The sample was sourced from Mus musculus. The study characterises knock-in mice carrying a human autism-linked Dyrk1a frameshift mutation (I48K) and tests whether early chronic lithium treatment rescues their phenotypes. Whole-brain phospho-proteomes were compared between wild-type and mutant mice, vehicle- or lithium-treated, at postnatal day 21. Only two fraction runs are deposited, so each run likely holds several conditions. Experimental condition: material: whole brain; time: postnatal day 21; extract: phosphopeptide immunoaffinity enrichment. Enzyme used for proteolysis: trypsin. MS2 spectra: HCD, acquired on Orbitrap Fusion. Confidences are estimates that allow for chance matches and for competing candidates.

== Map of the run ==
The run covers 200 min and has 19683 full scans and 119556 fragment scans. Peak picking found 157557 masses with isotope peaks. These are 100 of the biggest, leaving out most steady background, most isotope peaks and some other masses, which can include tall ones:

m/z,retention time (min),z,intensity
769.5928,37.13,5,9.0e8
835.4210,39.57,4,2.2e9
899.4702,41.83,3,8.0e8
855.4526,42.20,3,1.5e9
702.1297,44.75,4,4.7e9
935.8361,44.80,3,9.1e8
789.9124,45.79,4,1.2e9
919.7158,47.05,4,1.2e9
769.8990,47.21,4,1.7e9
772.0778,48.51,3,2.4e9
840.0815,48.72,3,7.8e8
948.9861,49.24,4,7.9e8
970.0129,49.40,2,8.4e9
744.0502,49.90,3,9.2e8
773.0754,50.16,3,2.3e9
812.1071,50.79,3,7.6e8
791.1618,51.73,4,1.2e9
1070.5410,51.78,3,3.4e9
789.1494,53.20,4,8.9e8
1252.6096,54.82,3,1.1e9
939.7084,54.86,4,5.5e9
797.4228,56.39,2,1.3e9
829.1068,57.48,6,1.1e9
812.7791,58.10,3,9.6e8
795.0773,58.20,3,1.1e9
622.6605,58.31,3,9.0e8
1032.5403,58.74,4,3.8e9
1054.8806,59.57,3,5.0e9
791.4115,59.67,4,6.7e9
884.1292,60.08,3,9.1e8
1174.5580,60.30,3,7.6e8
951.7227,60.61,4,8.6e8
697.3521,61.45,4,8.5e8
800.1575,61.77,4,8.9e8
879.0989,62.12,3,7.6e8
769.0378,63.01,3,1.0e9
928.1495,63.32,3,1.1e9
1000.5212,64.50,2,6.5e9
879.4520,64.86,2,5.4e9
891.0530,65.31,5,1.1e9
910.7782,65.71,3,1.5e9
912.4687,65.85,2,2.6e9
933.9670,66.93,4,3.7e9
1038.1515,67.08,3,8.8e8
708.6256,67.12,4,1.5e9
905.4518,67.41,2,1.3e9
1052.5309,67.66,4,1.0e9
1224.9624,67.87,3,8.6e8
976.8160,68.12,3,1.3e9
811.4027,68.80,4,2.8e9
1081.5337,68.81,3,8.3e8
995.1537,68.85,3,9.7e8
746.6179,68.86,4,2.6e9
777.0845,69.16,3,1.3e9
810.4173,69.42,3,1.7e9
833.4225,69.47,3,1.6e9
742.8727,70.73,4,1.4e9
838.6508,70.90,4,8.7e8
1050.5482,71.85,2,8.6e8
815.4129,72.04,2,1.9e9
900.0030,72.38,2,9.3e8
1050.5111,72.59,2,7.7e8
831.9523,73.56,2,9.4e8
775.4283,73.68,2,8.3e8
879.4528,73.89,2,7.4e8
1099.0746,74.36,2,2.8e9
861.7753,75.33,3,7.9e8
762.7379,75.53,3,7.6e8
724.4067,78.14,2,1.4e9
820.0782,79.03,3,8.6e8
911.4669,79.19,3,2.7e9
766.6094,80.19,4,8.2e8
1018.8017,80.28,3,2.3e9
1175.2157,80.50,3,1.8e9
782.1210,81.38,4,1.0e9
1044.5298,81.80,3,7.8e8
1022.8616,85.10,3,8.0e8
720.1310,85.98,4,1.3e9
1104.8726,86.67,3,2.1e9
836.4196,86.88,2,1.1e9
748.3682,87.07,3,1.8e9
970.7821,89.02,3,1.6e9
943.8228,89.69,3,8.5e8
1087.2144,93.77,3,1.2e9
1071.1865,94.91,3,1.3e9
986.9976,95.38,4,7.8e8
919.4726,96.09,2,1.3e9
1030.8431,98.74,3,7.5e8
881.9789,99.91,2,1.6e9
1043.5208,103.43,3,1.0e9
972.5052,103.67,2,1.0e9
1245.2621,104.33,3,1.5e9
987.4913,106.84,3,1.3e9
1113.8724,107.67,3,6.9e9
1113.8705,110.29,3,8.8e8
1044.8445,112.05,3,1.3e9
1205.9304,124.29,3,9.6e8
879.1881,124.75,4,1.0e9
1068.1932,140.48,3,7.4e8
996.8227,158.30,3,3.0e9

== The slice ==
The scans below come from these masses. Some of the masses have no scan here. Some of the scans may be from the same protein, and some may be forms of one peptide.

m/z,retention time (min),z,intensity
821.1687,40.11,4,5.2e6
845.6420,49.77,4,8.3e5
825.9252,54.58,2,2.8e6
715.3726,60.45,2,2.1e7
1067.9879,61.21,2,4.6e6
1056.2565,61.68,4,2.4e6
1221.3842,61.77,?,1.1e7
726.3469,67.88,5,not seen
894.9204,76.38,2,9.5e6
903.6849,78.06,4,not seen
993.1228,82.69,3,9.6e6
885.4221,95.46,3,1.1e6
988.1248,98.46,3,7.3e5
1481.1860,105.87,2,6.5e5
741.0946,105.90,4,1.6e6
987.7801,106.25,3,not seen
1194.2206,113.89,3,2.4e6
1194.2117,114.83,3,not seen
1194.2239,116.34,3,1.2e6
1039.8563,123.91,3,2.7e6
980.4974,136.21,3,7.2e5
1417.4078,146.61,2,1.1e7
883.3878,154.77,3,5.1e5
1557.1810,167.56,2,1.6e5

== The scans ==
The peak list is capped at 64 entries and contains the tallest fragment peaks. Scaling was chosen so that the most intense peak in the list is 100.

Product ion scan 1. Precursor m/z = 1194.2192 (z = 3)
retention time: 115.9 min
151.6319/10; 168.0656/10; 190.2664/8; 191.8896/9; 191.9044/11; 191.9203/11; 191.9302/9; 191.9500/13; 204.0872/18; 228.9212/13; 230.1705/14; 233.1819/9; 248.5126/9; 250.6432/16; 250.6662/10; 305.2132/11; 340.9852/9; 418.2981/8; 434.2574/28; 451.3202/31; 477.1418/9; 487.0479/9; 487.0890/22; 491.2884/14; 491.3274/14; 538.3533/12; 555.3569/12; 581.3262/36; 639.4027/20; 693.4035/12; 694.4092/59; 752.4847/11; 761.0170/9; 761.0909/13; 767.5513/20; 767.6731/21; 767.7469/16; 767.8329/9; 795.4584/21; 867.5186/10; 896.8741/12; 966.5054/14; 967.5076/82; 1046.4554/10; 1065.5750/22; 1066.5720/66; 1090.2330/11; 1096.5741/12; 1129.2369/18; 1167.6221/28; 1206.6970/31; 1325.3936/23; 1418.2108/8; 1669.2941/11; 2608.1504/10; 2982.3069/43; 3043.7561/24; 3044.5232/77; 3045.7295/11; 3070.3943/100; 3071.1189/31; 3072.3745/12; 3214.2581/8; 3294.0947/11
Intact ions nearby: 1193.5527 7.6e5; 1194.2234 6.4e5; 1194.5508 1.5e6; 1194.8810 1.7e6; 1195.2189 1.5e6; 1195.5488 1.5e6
Explained peaks:
451.3202: y1
538.3533: y2
639.4027: y3
752.4847: y4
867.5186: y5
434.2574: y5++
1206.6970: y8
418.2981: b1
555.3569: b2
896.8741: b14-H3PO4++
305.2132: intact tag
Putative IDs:
1) [+304.2071]-LHGGFDS[+79.9663]DC[+57.0215]SEDGEALNGEPELDLTSK[+304.2071], 70%
2) [+304.2071]-LHGGFDSDC[+57.0215]S[+79.9663]EDGEALNGEPELDLTSK[+304.2071], 20%
From: GTP-binding protein 1 (Gtpbp1, O08582)

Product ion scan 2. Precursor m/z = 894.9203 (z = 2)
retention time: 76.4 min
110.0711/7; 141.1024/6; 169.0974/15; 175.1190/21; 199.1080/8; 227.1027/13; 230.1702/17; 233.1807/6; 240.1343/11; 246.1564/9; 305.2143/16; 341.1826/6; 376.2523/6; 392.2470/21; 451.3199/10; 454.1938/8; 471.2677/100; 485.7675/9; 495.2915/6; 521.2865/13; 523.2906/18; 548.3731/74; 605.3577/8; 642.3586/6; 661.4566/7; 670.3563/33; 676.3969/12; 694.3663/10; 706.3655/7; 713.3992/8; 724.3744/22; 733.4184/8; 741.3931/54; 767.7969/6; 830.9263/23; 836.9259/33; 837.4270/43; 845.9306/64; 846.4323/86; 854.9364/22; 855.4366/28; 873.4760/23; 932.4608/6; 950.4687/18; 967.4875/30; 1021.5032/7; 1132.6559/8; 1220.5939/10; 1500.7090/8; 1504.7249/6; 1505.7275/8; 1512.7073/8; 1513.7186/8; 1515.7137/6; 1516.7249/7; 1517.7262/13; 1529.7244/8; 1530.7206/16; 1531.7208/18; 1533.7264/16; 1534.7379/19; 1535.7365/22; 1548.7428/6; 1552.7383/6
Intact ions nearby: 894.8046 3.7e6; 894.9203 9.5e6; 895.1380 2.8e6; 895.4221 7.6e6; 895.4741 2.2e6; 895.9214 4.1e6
Explained peaks:
175.1190: y1
246.1564: y2
471.2677: y5
392.2470: b1
523.2906: b2
670.3563: b3
741.3931: b4
967.4875: b6
724.3744: y8-H3PO4
950.4687: y10-H3PO4
1021.5032: y11-H3PO4
1220.5939: b9-H3PO4
495.2915: a2
642.3586: a3
713.3992: a4
845.9306: p-H3PO4++
305.2143: intact tag
846.4323: p-H3PO4++ isotope
Putative IDs:
1) [+304.2071]-SMFAPEPSS[+79.9663]PGAAR, 85%
2) [+304.2071]-SMFAPEPS[+79.9663]SPGAAR, 10%
From: GTP-binding protein 1 (Gtpbp1, O08582)

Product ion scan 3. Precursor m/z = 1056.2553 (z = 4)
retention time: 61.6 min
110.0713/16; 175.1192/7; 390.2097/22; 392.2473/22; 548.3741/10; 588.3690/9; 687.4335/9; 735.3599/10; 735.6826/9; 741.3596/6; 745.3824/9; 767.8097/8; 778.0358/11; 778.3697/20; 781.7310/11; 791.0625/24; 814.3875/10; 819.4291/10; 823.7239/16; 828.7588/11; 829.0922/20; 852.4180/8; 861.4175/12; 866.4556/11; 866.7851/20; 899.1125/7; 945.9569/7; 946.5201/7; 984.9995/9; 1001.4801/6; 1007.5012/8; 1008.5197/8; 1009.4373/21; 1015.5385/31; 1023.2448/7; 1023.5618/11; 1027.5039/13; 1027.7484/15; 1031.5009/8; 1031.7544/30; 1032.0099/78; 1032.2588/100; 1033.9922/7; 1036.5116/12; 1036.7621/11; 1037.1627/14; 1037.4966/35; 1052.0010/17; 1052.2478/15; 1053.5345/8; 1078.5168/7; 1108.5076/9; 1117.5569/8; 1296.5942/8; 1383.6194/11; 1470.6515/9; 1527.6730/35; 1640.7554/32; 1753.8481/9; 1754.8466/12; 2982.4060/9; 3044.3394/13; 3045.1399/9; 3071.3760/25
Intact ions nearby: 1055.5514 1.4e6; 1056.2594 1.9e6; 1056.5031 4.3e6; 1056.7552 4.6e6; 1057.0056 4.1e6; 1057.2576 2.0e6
Explained peaks:
175.1192: y1
390.2097: y3
1009.4373: y9
1108.5076: y10
1296.5942: y12
1383.6194: y13
1470.6515: y14
1527.6730: y15
1640.7554: y16
1753.8481: y17
945.9569: y18++
1078.5168: y20++
1037.1627: y29+++
392.2473: b1
588.3690: b3
687.4335: b4
946.5201: b7
1033.9922: b17++
778.0358: b19+++
823.7239: b20+++
861.4175: b21+++
899.1125: b22+++
1001.4801: y19-NH3++
1015.5385: b8-H3PO4
984.9995: b17-H3PO4++
1053.5345: b18-H3PO4++
1117.5569: b19-H3PO4++
1031.7544: p-H3PO4++++
1052.0010: p-NH3++++
110.0713: imm(H)
778.3697: b19+++ isotope
1032.0099: p-H3PO4++++ isotope
1032.2588: p-H3PO4++++ 2nd isotope
1037.4966: y29+++ isotope
1052.2478: p-NH3++++ isotope
1754.8466: y17 isotope
Putative IDs:
1) [+304.2071]-SPVVSGDS[+79.9663]PRGDVAQTEHQHLLGSSSTVGSC[+57.0215]SLDNTR, 95%
From: Lateral signaling target protein 2 homolog (Zfyve28, Q6ZPK7)

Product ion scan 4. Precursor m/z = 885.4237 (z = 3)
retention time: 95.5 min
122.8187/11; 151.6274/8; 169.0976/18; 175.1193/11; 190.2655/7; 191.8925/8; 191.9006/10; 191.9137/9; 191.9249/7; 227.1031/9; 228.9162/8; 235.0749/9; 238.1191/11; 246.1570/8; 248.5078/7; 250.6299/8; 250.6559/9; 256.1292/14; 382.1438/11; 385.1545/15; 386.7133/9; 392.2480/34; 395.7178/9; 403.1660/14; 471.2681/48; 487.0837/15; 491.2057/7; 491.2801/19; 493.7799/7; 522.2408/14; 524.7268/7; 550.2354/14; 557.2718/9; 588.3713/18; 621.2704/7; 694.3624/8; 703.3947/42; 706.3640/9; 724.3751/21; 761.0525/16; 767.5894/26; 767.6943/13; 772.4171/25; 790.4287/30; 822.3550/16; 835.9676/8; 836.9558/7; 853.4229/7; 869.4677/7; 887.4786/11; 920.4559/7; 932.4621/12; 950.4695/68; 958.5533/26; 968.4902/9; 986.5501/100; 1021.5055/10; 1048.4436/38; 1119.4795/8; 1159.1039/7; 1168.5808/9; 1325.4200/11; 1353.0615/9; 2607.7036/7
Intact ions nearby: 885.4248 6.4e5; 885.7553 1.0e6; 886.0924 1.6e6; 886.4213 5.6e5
Relative to scan 2, this peptide measures about 865.42 Da heavier. Shared peaks include that scan's b1, y1, y2 and y5.
Explained peaks:
175.1193: y1
246.1570: y2
471.2681: y5
822.3550: y8
1048.4436: y10
524.7268: y10++
1119.4795: y11
392.2480: b1
588.3713: b3
703.3947: b4
790.4287: b5
887.4786: b6
986.5501: b7
724.3751: y8-H3PO4
403.1660: y8-NH3++
853.4229: y9-H3PO4
950.4695: y10-H3PO4
1021.5055: y11-H3PO4
1168.5808: y12-H3PO4
772.4171: b5-H2O
869.4677: b6-H2O
958.5533: a7
169.0976: PA internal
227.1031: PE internal
235.0749: SM[+15.9949] internal
238.1191: PAS-H2O internal
256.1292: PAS internal
382.1438: SM[+15.9949]F internal
550.2354: PASM[+15.9949]F internal
621.2704: PASM[+15.9949]FA internal
Putative IDs:
1) [+304.2071]-SPVDSPVPASM[+15.9949]FAPEPSS[+79.9663]PGAAR, 90%
2) [+304.2071]-SPVDSPVPASM[+15.9949]FAPEPS[+79.9663]SPGAAR, 10%
From: GTP-binding protein 1 (Gtpbp1, O08582)

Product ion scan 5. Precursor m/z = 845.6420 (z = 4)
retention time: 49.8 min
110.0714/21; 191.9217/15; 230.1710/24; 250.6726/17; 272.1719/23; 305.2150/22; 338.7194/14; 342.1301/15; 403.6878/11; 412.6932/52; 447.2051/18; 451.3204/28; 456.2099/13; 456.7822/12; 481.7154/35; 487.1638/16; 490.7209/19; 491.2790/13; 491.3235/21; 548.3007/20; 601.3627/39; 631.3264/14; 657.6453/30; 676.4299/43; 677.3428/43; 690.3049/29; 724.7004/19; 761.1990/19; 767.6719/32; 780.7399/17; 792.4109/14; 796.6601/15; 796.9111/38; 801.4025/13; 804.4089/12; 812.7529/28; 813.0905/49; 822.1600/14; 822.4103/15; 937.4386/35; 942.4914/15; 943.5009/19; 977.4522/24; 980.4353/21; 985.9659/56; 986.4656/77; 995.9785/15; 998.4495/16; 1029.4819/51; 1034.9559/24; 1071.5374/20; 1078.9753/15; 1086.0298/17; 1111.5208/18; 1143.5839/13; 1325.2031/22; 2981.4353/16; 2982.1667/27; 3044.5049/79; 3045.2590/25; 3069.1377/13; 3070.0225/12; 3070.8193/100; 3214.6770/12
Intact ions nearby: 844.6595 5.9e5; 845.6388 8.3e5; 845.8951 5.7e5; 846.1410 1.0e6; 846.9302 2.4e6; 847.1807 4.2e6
Explained peaks:
272.1719: y2
631.3264: y12++
1034.9559: y19++
690.3049: y19+++
548.3007: b3
677.3428: b4
998.4495: b7
1111.5208: b8
937.4386: y18-H3PO4++
985.9659: y19-H3PO4++
1029.4819: y20-H3PO4++
1086.0298: y21-H3PO4++
980.4353: b7-H2O
110.0714: imm(H)
305.2150: intact tag
986.4656: y19-H3PO4++ isotope
Putative IDs:
1) [+304.2071]-AGDEM[+15.9949]SSLLSPPSAC[+57.0215]QS[+79.9663]PAHRPGSEASPR, 65%
2) [+304.2071]-AGDEM[+15.9949]SSLLSPPS[+79.9663]AC[+57.0215]QSPAHRPGSEASPR, 20%
From: Lateral signaling target protein 2 homolog (Zfyve28, Q6ZPK7)

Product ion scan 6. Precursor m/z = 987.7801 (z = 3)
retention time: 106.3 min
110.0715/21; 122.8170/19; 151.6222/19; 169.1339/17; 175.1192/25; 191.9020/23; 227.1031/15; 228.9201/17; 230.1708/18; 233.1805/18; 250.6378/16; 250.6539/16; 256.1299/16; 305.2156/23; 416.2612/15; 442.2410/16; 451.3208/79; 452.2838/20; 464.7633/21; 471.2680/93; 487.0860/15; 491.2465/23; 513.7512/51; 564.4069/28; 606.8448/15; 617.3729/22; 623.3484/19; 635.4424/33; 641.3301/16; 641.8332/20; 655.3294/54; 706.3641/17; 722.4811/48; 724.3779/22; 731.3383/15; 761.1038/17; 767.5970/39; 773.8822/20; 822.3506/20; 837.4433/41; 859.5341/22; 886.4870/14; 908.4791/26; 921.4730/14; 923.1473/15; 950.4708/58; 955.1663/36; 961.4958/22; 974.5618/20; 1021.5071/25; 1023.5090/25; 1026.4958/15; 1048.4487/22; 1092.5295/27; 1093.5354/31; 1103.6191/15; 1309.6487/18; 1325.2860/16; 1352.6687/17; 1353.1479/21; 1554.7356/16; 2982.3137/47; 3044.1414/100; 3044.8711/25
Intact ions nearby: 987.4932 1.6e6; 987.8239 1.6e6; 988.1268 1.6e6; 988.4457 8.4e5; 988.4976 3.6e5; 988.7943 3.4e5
Compared with scan 4, this peptide measures about 307.07 Da heavier. The peaks in common include scan 4's y1, y5, y8 and y10.
Explained peaks:
175.1192: y1
471.2680: y5
822.3506: y8
1048.4487: y10
1026.4958: b6
513.7512: b6++
1309.6487: b9
655.3294: b9++
724.3779: y8-H3PO4
950.4708: y10-H3PO4
1021.5071: y11-H3PO4
1554.7356: y16-H3PO4
617.3729: b3-H3PO4
464.7633: b6-H3PO4++
773.8822: b12-H2O++
908.4791: b15-H3PO4++
256.1299: PAS internal
305.2156: intact tag
Putative IDs:
1) [+304.2071]-SRS[+79.9663]PVDSPVPASMFAPEPSS[+79.9663]PGAAR, 70%
2) [+304.2071]-S[+79.9663]RSPVDSPVPASMFAPEPSS[+79.9663]PGAAR, 10%
3) [+304.2071]-SRS[+79.9663]PVDSPVPASMFAPEPS[+79.9663]SPGAAR, 5%
From: GTP-binding protein 1 (Gtpbp1, O08582)

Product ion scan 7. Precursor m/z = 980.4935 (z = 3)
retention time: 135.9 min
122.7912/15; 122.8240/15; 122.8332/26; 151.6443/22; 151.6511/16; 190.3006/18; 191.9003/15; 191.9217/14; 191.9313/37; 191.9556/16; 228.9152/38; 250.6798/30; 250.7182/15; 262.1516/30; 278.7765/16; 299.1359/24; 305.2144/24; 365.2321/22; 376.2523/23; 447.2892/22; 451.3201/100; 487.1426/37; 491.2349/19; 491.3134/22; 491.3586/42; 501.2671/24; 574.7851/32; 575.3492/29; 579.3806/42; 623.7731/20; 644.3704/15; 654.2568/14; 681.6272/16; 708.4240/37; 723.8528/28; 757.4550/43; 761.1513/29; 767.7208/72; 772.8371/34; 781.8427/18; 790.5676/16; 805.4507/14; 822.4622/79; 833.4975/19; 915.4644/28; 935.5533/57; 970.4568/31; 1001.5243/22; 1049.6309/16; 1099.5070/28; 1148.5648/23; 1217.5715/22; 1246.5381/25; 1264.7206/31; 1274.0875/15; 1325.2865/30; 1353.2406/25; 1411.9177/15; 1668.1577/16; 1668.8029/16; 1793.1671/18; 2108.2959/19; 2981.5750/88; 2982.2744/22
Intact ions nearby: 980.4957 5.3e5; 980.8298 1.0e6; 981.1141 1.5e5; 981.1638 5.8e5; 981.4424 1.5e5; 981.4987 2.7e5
Explained peaks:
451.3201: y1
579.3806: y2
708.4240: y3
822.4622: y4
935.5533: y5
1264.7206: y8
376.2523: b1
447.2892: b2
575.3492: b3
970.4568: b6
1099.5070: b7
1246.5381: b8
805.4507: y4-NH3
1274.0875: y19-NH3++
644.3704: b4-H3PO4
757.4550: b5-H3PO4
1001.5243: b7-H3PO4
1148.5648: b8-H3PO4
305.2144: intact tag
Putative IDs:
1) [+304.2071]-AAQS[+79.9663]LDEM[+15.9949]SQTITDLLNEQK[+304.2071], 99%
From: RB1-inducible coiled-coil protein 1 (Rb1cc1, Q9ESK9)

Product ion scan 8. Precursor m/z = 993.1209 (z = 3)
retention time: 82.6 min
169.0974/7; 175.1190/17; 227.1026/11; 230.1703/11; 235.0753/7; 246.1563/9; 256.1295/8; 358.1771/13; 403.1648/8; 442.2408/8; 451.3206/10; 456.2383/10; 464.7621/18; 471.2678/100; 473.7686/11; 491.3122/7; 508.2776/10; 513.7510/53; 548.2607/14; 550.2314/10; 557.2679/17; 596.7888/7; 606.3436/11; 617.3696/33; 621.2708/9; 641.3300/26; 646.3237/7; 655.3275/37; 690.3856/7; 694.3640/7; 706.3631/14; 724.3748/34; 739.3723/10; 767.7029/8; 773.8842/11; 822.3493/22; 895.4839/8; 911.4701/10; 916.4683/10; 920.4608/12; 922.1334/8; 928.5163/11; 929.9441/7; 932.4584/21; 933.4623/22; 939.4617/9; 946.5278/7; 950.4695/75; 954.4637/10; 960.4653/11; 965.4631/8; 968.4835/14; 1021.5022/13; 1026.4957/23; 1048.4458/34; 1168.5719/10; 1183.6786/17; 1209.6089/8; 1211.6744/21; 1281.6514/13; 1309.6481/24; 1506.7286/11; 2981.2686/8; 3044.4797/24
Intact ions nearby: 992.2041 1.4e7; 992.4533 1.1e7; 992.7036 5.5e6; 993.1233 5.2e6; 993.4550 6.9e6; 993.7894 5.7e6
Compared with scan 4, the neutral mass is about 323.09 Da heavier. The peaks in common include scan 4's y1, y2, y5, y8 and y10. Shifted by that mass: that scan's b3 to 911.4701 (b5 here), b4 to 1026.4957 (b6 here), b7 to 1309.6481 (b9 here).
Explained peaks:
175.1190: y1
246.1563: y2
471.2678: y5
822.3493: y8
1048.4458: y10
358.1771: b3++
911.4701: b5
456.2383: b5++
1026.4957: b6
513.7510: b6++
557.2679: b7++
1309.6481: b9
655.3275: b9++
739.3723: b11++
929.9441: b14++
965.4631: b15++
724.3748: y8-H3PO4
403.1648: y8-NH3++
950.4695: y10-H3PO4
1021.5022: y11-H3PO4
1168.5719: y12-H3PO4
617.3696: b3-H3PO4
928.5163: b6-H3PO4
464.7621: b6-H3PO4++
508.2776: b7-H3PO4++
548.2607: b7-H2O++
596.7888: b8-H2O++
1211.6744: b9-H3PO4
606.3436: b9-H3PO4++
646.3237: b9-H2O++
690.3856: b11-H3PO4++
773.8842: b12-H2O++
916.4683: b15-H3PO4++
1281.6514: a9
960.4653: p-H3PO4+++
169.0974: PA internal
227.1026: PE internal
235.0753: SM[+15.9949] internal
256.1295: PAS internal
550.2314: PASM[+15.9949]F internal
621.2708: PASM[+15.9949]FA internal
Putative IDs:
1) [+304.2071]-SRS[+79.9663]PVDSPVPASM[+15.9949]FAPEPSS[+79.9663]PGAAR, 75%
2) [+304.2071]-S[+79.9663]RSPVDSPVPASM[+15.9949]FAPEPSS[+79.9663]PGAAR, 20%
3) [+304.2071]-SRS[+79.9663]PVDSPVPASM[+15.9949]FAPEPS[+79.9663]SPGAAR, 5%
From: GTP-binding protein 1 (Gtpbp1, O08582)

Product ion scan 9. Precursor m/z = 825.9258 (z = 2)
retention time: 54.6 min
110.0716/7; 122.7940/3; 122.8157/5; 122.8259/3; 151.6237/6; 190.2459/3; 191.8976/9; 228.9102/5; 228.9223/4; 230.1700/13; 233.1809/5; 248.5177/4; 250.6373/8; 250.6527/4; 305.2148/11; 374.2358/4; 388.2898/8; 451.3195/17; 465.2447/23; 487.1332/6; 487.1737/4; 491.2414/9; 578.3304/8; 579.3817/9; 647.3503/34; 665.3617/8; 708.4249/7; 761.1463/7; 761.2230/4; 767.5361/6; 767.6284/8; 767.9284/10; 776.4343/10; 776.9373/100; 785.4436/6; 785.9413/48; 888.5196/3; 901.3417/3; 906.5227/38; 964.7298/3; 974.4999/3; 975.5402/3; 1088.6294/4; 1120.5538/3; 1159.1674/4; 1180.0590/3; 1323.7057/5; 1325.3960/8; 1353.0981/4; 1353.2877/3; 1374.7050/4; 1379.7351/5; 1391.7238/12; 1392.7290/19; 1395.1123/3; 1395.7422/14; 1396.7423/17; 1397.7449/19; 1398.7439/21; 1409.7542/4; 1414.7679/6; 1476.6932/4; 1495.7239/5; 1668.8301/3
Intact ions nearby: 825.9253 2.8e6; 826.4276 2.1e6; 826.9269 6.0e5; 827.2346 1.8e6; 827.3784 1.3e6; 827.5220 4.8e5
Explained peaks:
451.3195: y1
579.3817: y2
708.4249: y3
906.5227: y5
465.2447: b1
578.3304: b2
888.5196: y5-H2O
975.5402: y6-H3PO4
1088.6294: y7-H3PO4
647.3503: b3-H3PO4
974.4999: b6-H3PO4
776.9373: p-H3PO4++
305.2148: intact tag
Putative IDs:
1) [+304.2071]-C[+57.0215]LS[+79.9663]PTEQK[+304.2071], 98%
From: UBX domain-containing protein 2A (Ubxn2a, Q99KJ0)

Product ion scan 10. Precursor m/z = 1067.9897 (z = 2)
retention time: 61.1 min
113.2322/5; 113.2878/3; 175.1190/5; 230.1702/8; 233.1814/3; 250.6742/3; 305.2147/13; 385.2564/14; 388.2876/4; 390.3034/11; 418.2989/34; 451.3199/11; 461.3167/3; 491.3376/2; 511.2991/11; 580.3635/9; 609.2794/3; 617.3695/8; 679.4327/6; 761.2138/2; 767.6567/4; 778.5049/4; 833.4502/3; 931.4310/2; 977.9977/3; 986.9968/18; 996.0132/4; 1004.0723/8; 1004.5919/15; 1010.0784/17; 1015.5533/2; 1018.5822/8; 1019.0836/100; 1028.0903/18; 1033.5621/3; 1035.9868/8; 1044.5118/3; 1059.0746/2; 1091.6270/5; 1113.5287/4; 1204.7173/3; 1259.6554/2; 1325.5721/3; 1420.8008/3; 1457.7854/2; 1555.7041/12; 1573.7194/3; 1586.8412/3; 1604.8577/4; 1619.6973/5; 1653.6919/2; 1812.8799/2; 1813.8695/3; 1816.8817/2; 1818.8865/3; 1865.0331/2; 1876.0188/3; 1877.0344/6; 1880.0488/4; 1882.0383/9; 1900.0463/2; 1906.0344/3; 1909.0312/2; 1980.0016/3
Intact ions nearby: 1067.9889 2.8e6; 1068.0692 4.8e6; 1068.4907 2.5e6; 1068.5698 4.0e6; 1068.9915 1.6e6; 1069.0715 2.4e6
Explained peaks:
175.1190: y1
385.2564: y3
609.2794: y5
418.2989: b1
511.2991: y5-H3PO4
1619.6973: y16-H3PO4
390.3034: a1
1035.9868: p-CH4SO++
305.2147: intact tag
Putative IDs:
1) [+304.2071]-LPSSSSEM[+15.9949]GSQDGS[+79.9663]PLR, 90%
From: Glutathione hydrolase 7 (Ggt7, Q99JP7)

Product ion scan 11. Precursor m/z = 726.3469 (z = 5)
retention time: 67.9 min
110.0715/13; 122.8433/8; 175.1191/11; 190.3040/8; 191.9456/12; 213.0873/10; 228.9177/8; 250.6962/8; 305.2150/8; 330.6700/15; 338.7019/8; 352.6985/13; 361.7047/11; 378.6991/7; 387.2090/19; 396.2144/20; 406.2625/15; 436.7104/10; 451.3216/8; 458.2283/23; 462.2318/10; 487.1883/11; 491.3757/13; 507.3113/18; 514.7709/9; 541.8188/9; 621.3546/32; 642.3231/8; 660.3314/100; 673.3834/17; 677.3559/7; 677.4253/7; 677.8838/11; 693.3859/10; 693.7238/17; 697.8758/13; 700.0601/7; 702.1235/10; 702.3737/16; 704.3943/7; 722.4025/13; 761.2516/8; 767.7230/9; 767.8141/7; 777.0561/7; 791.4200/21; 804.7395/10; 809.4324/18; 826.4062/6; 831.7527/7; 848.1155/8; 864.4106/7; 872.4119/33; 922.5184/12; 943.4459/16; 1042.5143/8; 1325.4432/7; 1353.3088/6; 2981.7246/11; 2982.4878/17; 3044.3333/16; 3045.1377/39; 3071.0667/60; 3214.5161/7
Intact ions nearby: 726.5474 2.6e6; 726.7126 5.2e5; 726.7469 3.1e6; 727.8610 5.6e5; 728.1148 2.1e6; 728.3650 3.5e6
Explained peaks:
175.1191: y1
462.2318: y4
660.3314: y6
330.6700: y6++
872.4119: y8
436.7104: y8++
943.4459: y9
1042.5143: y10
406.2625: b1
507.3113: b2
621.3546: b3
722.4025: b4
809.4324: b5
922.5184: b6
642.3231: y6-H2O
704.3943: b4-H2O
791.4200: b5-H2O
110.0715: imm(H)
305.2150: intact tag
Putative IDs:
1) [+304.2071]-TTNTSLVTS[+79.9663]FHK[+304.2071]S[+79.9663]M[+15.9949]EHVAPDPTGTER, 40%
2) [+304.2071]-TTNTSLVT[+79.9663]S[+79.9663]FHK[+304.2071]SM[+15.9949]EHVAPDPTGTER, 25%
3) [+304.2071]-TTNTSLVT[+79.9663]SFHK[+304.2071]S[+79.9663]M[+15.9949]EHVAPDPTGTER, 20%
From: RB1-inducible coiled-coil protein 1 (Rb1cc1, Q9ESK9)

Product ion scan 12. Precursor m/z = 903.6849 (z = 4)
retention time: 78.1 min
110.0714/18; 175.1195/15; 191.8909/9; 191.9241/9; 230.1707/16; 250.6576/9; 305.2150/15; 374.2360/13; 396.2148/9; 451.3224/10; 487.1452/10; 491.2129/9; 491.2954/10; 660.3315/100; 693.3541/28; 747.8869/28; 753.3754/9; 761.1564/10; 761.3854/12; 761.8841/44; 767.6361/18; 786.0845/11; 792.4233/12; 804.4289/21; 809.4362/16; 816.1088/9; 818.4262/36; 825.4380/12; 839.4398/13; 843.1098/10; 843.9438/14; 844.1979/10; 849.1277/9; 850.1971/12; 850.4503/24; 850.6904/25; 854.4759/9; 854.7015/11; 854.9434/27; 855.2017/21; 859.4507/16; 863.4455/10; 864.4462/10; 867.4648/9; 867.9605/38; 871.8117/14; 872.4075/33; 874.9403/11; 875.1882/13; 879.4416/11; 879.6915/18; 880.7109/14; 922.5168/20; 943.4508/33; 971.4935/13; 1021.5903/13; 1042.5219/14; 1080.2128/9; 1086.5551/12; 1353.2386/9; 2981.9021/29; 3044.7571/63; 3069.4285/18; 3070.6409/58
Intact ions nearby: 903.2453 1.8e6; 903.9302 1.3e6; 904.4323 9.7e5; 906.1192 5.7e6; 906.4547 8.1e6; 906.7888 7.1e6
Explained peaks:
175.1195: y1
660.3315: y6
872.4075: y8
943.4508: y9
1042.5219: y10
809.4362: b5
922.5168: b6
1021.5903: b7
110.0714: imm(H)
305.2150: intact tag
Putative IDs:
1) [+304.2071]-TTNTSLVTS[+79.9663]FHK[+304.2071]S[+79.9663]MEHVAPDPTGTER, 60%
2) [+304.2071]-TTNTSLVT[+79.9663]SFHK[+304.2071]S[+79.9663]MEHVAPDPTGTER, 15%
3) [+304.2071]-TTNTSLVT[+79.9663]S[+79.9663]FHK[+304.2071]SMEHVAPDPTGTER, 15%
From: RB1-inducible coiled-coil protein 1 (Rb1cc1, Q9ESK9)

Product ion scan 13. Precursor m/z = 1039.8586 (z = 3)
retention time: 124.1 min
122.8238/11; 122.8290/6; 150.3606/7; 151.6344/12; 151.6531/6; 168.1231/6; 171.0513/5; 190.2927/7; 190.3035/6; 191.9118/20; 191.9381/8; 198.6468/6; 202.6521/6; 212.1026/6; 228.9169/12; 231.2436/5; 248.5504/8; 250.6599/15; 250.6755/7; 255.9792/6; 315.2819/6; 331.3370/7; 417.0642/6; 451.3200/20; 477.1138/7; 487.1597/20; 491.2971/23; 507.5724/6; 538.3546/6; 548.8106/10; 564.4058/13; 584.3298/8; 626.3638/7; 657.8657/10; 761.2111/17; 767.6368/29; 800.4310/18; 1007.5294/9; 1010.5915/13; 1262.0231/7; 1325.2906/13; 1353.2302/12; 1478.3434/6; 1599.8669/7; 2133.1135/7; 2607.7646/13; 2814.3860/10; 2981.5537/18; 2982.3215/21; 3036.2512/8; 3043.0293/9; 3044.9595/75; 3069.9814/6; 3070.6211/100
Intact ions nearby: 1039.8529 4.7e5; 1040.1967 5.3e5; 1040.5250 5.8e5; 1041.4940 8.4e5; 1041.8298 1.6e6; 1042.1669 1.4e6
Explained peaks:
451.3200: y1
564.4058: y2
1010.5915: y6
491.2971: b3++
548.8106: b4++
584.3298: b5++
657.8657: b6++
1599.8669: b9
800.4310: b9++
Putative IDs:
1) [+304.2071]-K[+304.2071]DEDAFLGDPDT[+79.9663]DPDSFLK[+304.2071], 90%
From: Glutathione hydrolase 7 (Ggt7, Q99JP7)

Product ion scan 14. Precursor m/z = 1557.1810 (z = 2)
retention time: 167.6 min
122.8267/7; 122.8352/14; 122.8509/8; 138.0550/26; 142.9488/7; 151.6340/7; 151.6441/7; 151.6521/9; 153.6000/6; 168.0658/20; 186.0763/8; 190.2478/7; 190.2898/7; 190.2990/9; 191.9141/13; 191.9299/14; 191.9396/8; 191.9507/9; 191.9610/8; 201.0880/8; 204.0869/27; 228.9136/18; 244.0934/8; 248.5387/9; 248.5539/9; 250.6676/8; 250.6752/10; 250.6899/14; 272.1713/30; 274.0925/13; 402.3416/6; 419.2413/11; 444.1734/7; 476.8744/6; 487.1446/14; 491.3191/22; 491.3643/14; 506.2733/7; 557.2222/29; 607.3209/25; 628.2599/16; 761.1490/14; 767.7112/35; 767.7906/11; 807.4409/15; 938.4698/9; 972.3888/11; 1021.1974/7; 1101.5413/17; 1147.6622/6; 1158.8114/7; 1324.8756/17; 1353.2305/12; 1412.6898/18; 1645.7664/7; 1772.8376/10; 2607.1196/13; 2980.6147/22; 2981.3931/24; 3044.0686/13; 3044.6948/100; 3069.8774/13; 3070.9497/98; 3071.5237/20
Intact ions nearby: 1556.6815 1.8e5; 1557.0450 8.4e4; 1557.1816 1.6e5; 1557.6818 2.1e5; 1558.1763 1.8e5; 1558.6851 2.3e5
Explained peaks:
272.1713: y2
419.2413: y3
506.2733: y4
607.3209: y5
807.4409: y7
938.4698: y8
1101.5413: y9
1412.6898: y12
557.2222: b5
628.2599: b6
972.3888: b9
1772.8376: y16-H3PO4
Putative IDs:
1) [+42.0106]-AAENEASQESALGAYS[+79.9663]PVDYMSITSFPR, 85%
From: Glutathione hydrolase 7 (Ggt7, Q99JP7)

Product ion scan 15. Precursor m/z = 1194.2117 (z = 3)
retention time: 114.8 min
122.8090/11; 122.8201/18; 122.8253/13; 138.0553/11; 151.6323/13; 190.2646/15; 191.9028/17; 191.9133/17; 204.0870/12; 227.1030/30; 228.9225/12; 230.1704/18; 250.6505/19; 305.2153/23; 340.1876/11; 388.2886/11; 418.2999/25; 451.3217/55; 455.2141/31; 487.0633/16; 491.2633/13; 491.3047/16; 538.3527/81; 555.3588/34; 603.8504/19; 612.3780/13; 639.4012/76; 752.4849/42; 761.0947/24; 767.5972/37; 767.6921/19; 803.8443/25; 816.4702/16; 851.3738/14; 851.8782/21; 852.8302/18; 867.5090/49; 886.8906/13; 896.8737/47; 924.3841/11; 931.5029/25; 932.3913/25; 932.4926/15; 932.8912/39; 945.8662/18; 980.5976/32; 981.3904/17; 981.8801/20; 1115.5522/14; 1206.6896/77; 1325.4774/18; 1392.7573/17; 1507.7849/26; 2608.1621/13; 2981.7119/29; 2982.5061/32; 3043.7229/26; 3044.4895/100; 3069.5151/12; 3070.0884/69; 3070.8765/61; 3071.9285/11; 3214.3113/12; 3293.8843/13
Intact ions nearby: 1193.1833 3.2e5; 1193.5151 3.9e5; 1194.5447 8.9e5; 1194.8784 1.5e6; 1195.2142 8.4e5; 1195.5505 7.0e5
Explained peaks:
451.3217: y1
538.3527: y2
639.4012: y3
752.4849: y4
867.5090: y5
980.5976: y6
1206.6896: y8
603.8504: y8++
1392.7573: y10
418.2999: b1
555.3588: b2
612.3780: b3
816.4702: b5
931.5029: b6
852.8302: b12++
945.8662: b14++
981.3904: b15++
1115.5522: b8-H3PO4
803.8443: b12-H3PO4++
896.8737: b14-H3PO4++
932.3913: b15-H3PO4++
227.1030: EP internal
340.1876: PEL internal
455.2141: PELD internal
305.2153: intact tag
932.8912: b15-H3PO4++ isotope
Putative IDs:
1) [+304.2071]-LHGGFDS[+79.9663]DC[+57.0215]SEDGEALNGEPELDLTSK[+304.2071], 75%
2) [+304.2071]-LHGGFDSDC[+57.0215]S[+79.9663]EDGEALNGEPELDLTSK[+304.2071], 20%
From: GTP-binding protein 1 (Gtpbp1, O08582)

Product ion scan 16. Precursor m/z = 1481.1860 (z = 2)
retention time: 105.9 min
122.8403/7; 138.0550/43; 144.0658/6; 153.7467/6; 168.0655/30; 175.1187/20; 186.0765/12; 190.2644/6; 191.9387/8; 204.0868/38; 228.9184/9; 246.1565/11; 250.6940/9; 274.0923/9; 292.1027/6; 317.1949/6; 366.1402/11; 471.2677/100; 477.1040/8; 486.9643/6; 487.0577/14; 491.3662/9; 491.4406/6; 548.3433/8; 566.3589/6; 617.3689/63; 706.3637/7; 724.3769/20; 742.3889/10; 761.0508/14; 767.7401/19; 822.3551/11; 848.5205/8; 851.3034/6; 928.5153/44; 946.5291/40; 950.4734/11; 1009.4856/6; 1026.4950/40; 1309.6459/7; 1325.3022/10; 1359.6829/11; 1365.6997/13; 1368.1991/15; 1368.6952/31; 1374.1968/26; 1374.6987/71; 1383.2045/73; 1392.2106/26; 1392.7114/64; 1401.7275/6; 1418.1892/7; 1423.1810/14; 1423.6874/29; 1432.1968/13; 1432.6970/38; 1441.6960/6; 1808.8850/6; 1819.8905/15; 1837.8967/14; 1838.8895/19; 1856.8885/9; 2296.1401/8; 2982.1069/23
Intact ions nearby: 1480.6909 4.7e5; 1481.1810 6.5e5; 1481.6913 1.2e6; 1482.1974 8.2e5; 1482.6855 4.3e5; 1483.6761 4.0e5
Against scan 2, the neutral mass is about 1172.53 Da heavier. The peaks in common include scan 2's y1, y2 and y5.
Explained peaks:
175.1187: y1
246.1565: y2
317.1949: y3
471.2677: y5
822.3551: y8
548.3433: b2
1026.4950: b6
1309.6459: b9
724.3769: y8-H3PO4
950.4734: y10-H3PO4
1837.8967: y19-H3PO4
617.3689: b3-H3PO4
928.5153: b6-H3PO4
1432.1968: p-H3PO4++
1432.6970: p-H3PO4++ isotope
1838.8895: y19-H3PO4 isotope
Putative IDs:
1) [+304.2071]-SRS[+79.9663]PVDSPVPASMFAPEPSS[+79.9663]PGAAR, 80%
From: GTP-binding protein 1 (Gtpbp1, O08582), if the peptide is right

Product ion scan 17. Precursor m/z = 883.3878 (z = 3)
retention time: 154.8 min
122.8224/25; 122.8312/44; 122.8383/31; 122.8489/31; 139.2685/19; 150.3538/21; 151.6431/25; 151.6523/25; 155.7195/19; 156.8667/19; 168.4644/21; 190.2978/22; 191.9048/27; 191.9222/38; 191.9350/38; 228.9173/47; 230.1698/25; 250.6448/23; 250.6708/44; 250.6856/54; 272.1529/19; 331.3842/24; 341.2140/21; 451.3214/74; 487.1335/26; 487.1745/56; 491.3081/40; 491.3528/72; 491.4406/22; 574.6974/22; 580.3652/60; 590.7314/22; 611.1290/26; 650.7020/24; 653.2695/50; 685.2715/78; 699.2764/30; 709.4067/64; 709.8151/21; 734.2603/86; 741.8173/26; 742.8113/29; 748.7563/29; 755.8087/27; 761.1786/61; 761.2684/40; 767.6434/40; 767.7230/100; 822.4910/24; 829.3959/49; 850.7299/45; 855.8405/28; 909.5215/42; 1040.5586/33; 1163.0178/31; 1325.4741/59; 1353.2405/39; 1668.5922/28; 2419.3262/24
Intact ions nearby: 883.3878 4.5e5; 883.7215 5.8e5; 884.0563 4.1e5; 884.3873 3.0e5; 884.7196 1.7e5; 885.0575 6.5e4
Explained peaks: none
Putative IDs: unidentified

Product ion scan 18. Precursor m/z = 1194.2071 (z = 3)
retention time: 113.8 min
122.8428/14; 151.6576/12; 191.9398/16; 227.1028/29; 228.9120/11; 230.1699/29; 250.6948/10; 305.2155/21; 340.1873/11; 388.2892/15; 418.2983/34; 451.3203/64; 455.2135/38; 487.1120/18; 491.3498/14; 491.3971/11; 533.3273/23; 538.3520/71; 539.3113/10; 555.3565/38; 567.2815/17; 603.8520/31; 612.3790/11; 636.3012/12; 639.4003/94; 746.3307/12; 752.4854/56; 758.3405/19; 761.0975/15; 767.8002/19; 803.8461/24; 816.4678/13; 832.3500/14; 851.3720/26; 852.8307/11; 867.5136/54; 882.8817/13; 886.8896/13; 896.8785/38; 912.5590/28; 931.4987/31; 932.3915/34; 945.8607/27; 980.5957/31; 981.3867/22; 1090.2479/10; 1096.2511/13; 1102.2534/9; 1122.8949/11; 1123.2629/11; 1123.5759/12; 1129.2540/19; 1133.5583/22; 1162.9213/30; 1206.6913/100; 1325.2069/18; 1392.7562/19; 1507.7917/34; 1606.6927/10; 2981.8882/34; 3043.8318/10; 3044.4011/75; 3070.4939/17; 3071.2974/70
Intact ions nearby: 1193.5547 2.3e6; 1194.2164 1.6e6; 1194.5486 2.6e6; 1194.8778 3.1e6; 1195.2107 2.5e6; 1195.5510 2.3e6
Explained peaks:
451.3203: y1
538.3520: y2
639.4003: y3
752.4854: y4
867.5136: y5
980.5957: y6
1206.6913: y8
603.8520: y8++
1392.7562: y10
418.2983: b1
555.3565: b2
612.3790: b3
816.4678: b5
931.4987: b6
1133.5583: b8
567.2815: b8++
852.8307: b12++
945.8607: b14++
981.3867: b15++
746.3307: b11-H3PO4++
803.8461: b12-H3PO4++
832.3500: b13-H3PO4++
896.8785: b14-H3PO4++
932.3915: b15-H3PO4++
227.1028: EP internal
340.1873: PEL internal
455.2135: PELD internal
305.2155: intact tag
Putative IDs:
1) [+304.2071]-LHGGFDSDC[+57.0215]S[+79.9663]EDGEALNGEPELDLTSK[+304.2071], 99%
From: GTP-binding protein 1 (Gtpbp1, O08582)

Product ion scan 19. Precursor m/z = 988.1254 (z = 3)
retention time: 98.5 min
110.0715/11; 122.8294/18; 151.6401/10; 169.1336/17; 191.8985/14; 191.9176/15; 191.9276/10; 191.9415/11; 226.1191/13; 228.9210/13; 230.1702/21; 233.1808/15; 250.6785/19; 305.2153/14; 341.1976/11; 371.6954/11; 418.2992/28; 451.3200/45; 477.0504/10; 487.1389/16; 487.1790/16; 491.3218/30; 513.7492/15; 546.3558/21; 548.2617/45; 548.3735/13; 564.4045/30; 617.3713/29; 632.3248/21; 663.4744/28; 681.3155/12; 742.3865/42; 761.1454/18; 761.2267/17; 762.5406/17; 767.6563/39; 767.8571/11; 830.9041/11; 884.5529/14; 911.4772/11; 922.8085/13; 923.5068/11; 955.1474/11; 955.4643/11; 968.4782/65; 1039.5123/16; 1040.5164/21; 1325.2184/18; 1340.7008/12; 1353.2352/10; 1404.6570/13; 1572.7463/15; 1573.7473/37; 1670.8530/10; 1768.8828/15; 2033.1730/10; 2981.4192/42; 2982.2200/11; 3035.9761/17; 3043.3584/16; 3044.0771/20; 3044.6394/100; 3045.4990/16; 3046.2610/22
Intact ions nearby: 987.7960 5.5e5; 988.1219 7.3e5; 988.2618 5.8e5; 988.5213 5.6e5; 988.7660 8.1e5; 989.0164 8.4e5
Explained peaks:
742.3865: y8
371.6954: y8++
968.4782: y10
1039.5123: y11
1404.6570: y14
1572.7463: y16
1768.8828: y18
911.4772: b5
513.7492: b6++
617.3713: b3-H3PO4
548.2617: b7-H3PO4++
226.1191: PGA internal
305.2153: intact tag
1040.5164: y11 isotope
1573.7473: y16 isotope
Putative IDs:
1) [+304.2071]-SRS[+79.9663]PVDS[+79.9663]PVPASMFAPEPSSPGAAR isolated at M+1, 75%
2) [+304.2071]-S[+79.9663]RSPVDS[+79.9663]PVPASMFAPEPSSPGAAR isolated at M+1, 15%
From: GTP-binding protein 1 (Gtpbp1, O08582)

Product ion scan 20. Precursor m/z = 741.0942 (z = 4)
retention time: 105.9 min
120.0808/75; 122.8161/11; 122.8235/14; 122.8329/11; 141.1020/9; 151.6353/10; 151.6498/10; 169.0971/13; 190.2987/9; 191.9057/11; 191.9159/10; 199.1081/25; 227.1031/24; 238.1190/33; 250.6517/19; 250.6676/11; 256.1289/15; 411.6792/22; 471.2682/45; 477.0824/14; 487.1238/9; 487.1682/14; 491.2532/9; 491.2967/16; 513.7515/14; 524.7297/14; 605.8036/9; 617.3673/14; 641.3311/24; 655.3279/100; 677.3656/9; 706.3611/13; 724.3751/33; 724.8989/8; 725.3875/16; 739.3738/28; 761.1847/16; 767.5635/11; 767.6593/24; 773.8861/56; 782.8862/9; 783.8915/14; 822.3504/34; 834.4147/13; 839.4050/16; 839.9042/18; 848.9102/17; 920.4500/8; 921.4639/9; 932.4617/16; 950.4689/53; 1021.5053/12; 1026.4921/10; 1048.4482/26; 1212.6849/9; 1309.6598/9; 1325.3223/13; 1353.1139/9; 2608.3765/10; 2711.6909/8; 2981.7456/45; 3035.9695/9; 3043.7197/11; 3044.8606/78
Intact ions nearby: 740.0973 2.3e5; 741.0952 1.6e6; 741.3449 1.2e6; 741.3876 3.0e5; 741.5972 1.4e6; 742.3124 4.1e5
Relative to scan 4, the neutral mass is about 307.10 Da heavier. Shared peaks include scan 4's y5, y8, y10 and y10++.
Explained peaks:
471.2682: y5
822.3504: y8
411.6792: y8++
1048.4482: y10
524.7297: y10++
1026.4921: b6
513.7515: b6++
1309.6598: b9
655.3279: b9++
739.3738: b11++
782.8862: b12++
724.3751: y8-H3PO4
950.4689: y10-H3PO4
1021.5053: y11-H3PO4
617.3673: b3-H3PO4
773.8861: b12-H2O++
839.4050: b13-H2O++
839.9042: b13-NH3++
141.1020: PA-CO internal
169.0971: PA internal
199.1081: PE-CO internal
227.1031: PE internal
238.1190: PAS-H2O internal
256.1289: PAS internal
120.0808: imm(F)
Putative IDs:
1) [+304.2071]-SRS[+79.9663]PVDSPVPASMFAPEPSS[+79.9663]PGAAR, 65%
2) [+304.2071]-SRS[+79.9663]PVDSPVPASMFAPEPS[+79.9663]SPGAAR, 10%
3) [+304.2071]-S[+79.9663]RSPVDSPVPASMFAPEPSS[+79.9663]PGAAR, 10%
From: GTP-binding protein 1 (Gtpbp1, O08582)

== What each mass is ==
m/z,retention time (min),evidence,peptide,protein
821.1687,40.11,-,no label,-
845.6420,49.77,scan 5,[+304.2071]-AGDEM[+15.9949]SSLLSPPSAC[+57.0215]QS[+79.9663]PAHRPGSEASPR (site uncertain),Zfyve28
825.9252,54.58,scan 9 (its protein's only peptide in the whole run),[+304.2071]-C[+57.0215]LS[+79.9663]PTEQK[+304.2071],Ubxn2a (rests on one peptide)
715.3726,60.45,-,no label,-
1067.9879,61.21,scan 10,[+304.2071]-LPSSSSEM[+15.9949]GSQDGS[+79.9663]PLR,Ggt7
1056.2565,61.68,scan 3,[+304.2071]-SPVVSGDS[+79.9663]PRGDVAQTEHQHLLGSSSTVGSC[+57.0215]SLDNTR,Zfyve28
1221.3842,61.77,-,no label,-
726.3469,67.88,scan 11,[+304.2071]-TTNTSLVTS[+79.9663]FHK[+304.2071]S[+79.9663]M[+15.9949]EHVAPDPTGTER (site uncertain),Rb1cc1
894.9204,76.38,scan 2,[+304.2071]-SMFAPEPSS[+79.9663]PGAAR (site uncertain),Gtpbp1
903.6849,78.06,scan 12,[+304.2071]-TTNTSLVTS[+79.9663]FHK[+304.2071]S[+79.9663]MEHVAPDPTGTER (site uncertain),Rb1cc1
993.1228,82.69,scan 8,[+304.2071]-SRS[+79.9663]PVDSPVPASM[+15.9949]FAPEPSS[+79.9663]PGAAR (site uncertain),Gtpbp1
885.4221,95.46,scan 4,[+304.2071]-SPVDSPVPASM[+15.9949]FAPEPSS[+79.9663]PGAAR (site uncertain),Gtpbp1
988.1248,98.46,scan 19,[+304.2071]-SRS[+79.9663]PVDS[+79.9663]PVPASMFAPEPSSPGAAR isolated at M+1 (site uncertain),Gtpbp1
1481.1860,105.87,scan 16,[+304.2071]-SRS[+79.9663]PVDSPVPASMFAPEPSS[+79.9663]PGAAR (uncertain),"Gtpbp1, if the peptide is right"
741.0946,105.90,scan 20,[+304.2071]-SRS[+79.9663]PVDSPVPASMFAPEPSS[+79.9663]PGAAR (site uncertain),Gtpbp1
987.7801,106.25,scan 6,[+304.2071]-SRS[+79.9663]PVDSPVPASMFAPEPSS[+79.9663]PGAAR (site uncertain),Gtpbp1
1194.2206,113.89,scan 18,[+304.2071]-LHGGFDSDC[+57.0215]S[+79.9663]EDGEALNGEPELDLTSK[+304.2071],Gtpbp1
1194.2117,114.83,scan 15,[+304.2071]-LHGGFDS[+79.9663]DC[+57.0215]SEDGEALNGEPELDLTSK[+304.2071] (site uncertain),Gtpbp1
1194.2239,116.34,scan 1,[+304.2071]-LHGGFDS[+79.9663]DC[+57.0215]SEDGEALNGEPELDLTSK[+304.2071] (site uncertain),Gtpbp1
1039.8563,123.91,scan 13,[+304.2071]-K[+304.2071]DEDAFLGDPDT[+79.9663]DPDSFLK[+304.2071],Ggt7
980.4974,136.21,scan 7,[+304.2071]-AAQS[+79.9663]LDEM[+15.9949]SQTITDLLNEQK[+304.2071],Rb1cc1
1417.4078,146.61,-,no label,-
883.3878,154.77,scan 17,no label,-
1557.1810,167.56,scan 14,[+42.0106]-AAENEASQESALGAYS[+79.9663]PVDYMSITSFPR,Ggt7

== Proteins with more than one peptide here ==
- Scans 1, 2, 4, 6, 8, 15, 18, 19 and 20: 4 peptides of GTP-binding protein 1 (Gtpbp1, O08582). These scans cover residues 6-30 and 38-64 of its 668 residues. Scan 16 may belong here too.
- Scans 3 and 5: 2 peptides of Lateral signaling target protein 2 homolog (Zfyve28, Q6ZPK7). These scans cover residues 352-380 and 679-715 of its 905 residues.
- Scans 7, 11 and 12: 2 peptides of RB1-inducible coiled-coil protein 1 (Rb1cc1, Q9ESK9). These scans cover residues 249-274 and 620-639 of its 1588 residues.
- Scans 10, 13 and 14: 3 peptides of Glutathione hydrolase 7 (Ggt7, Q99JP7). These scans cover residues 2-29, 45-63 and 70-86 of its 662 residues.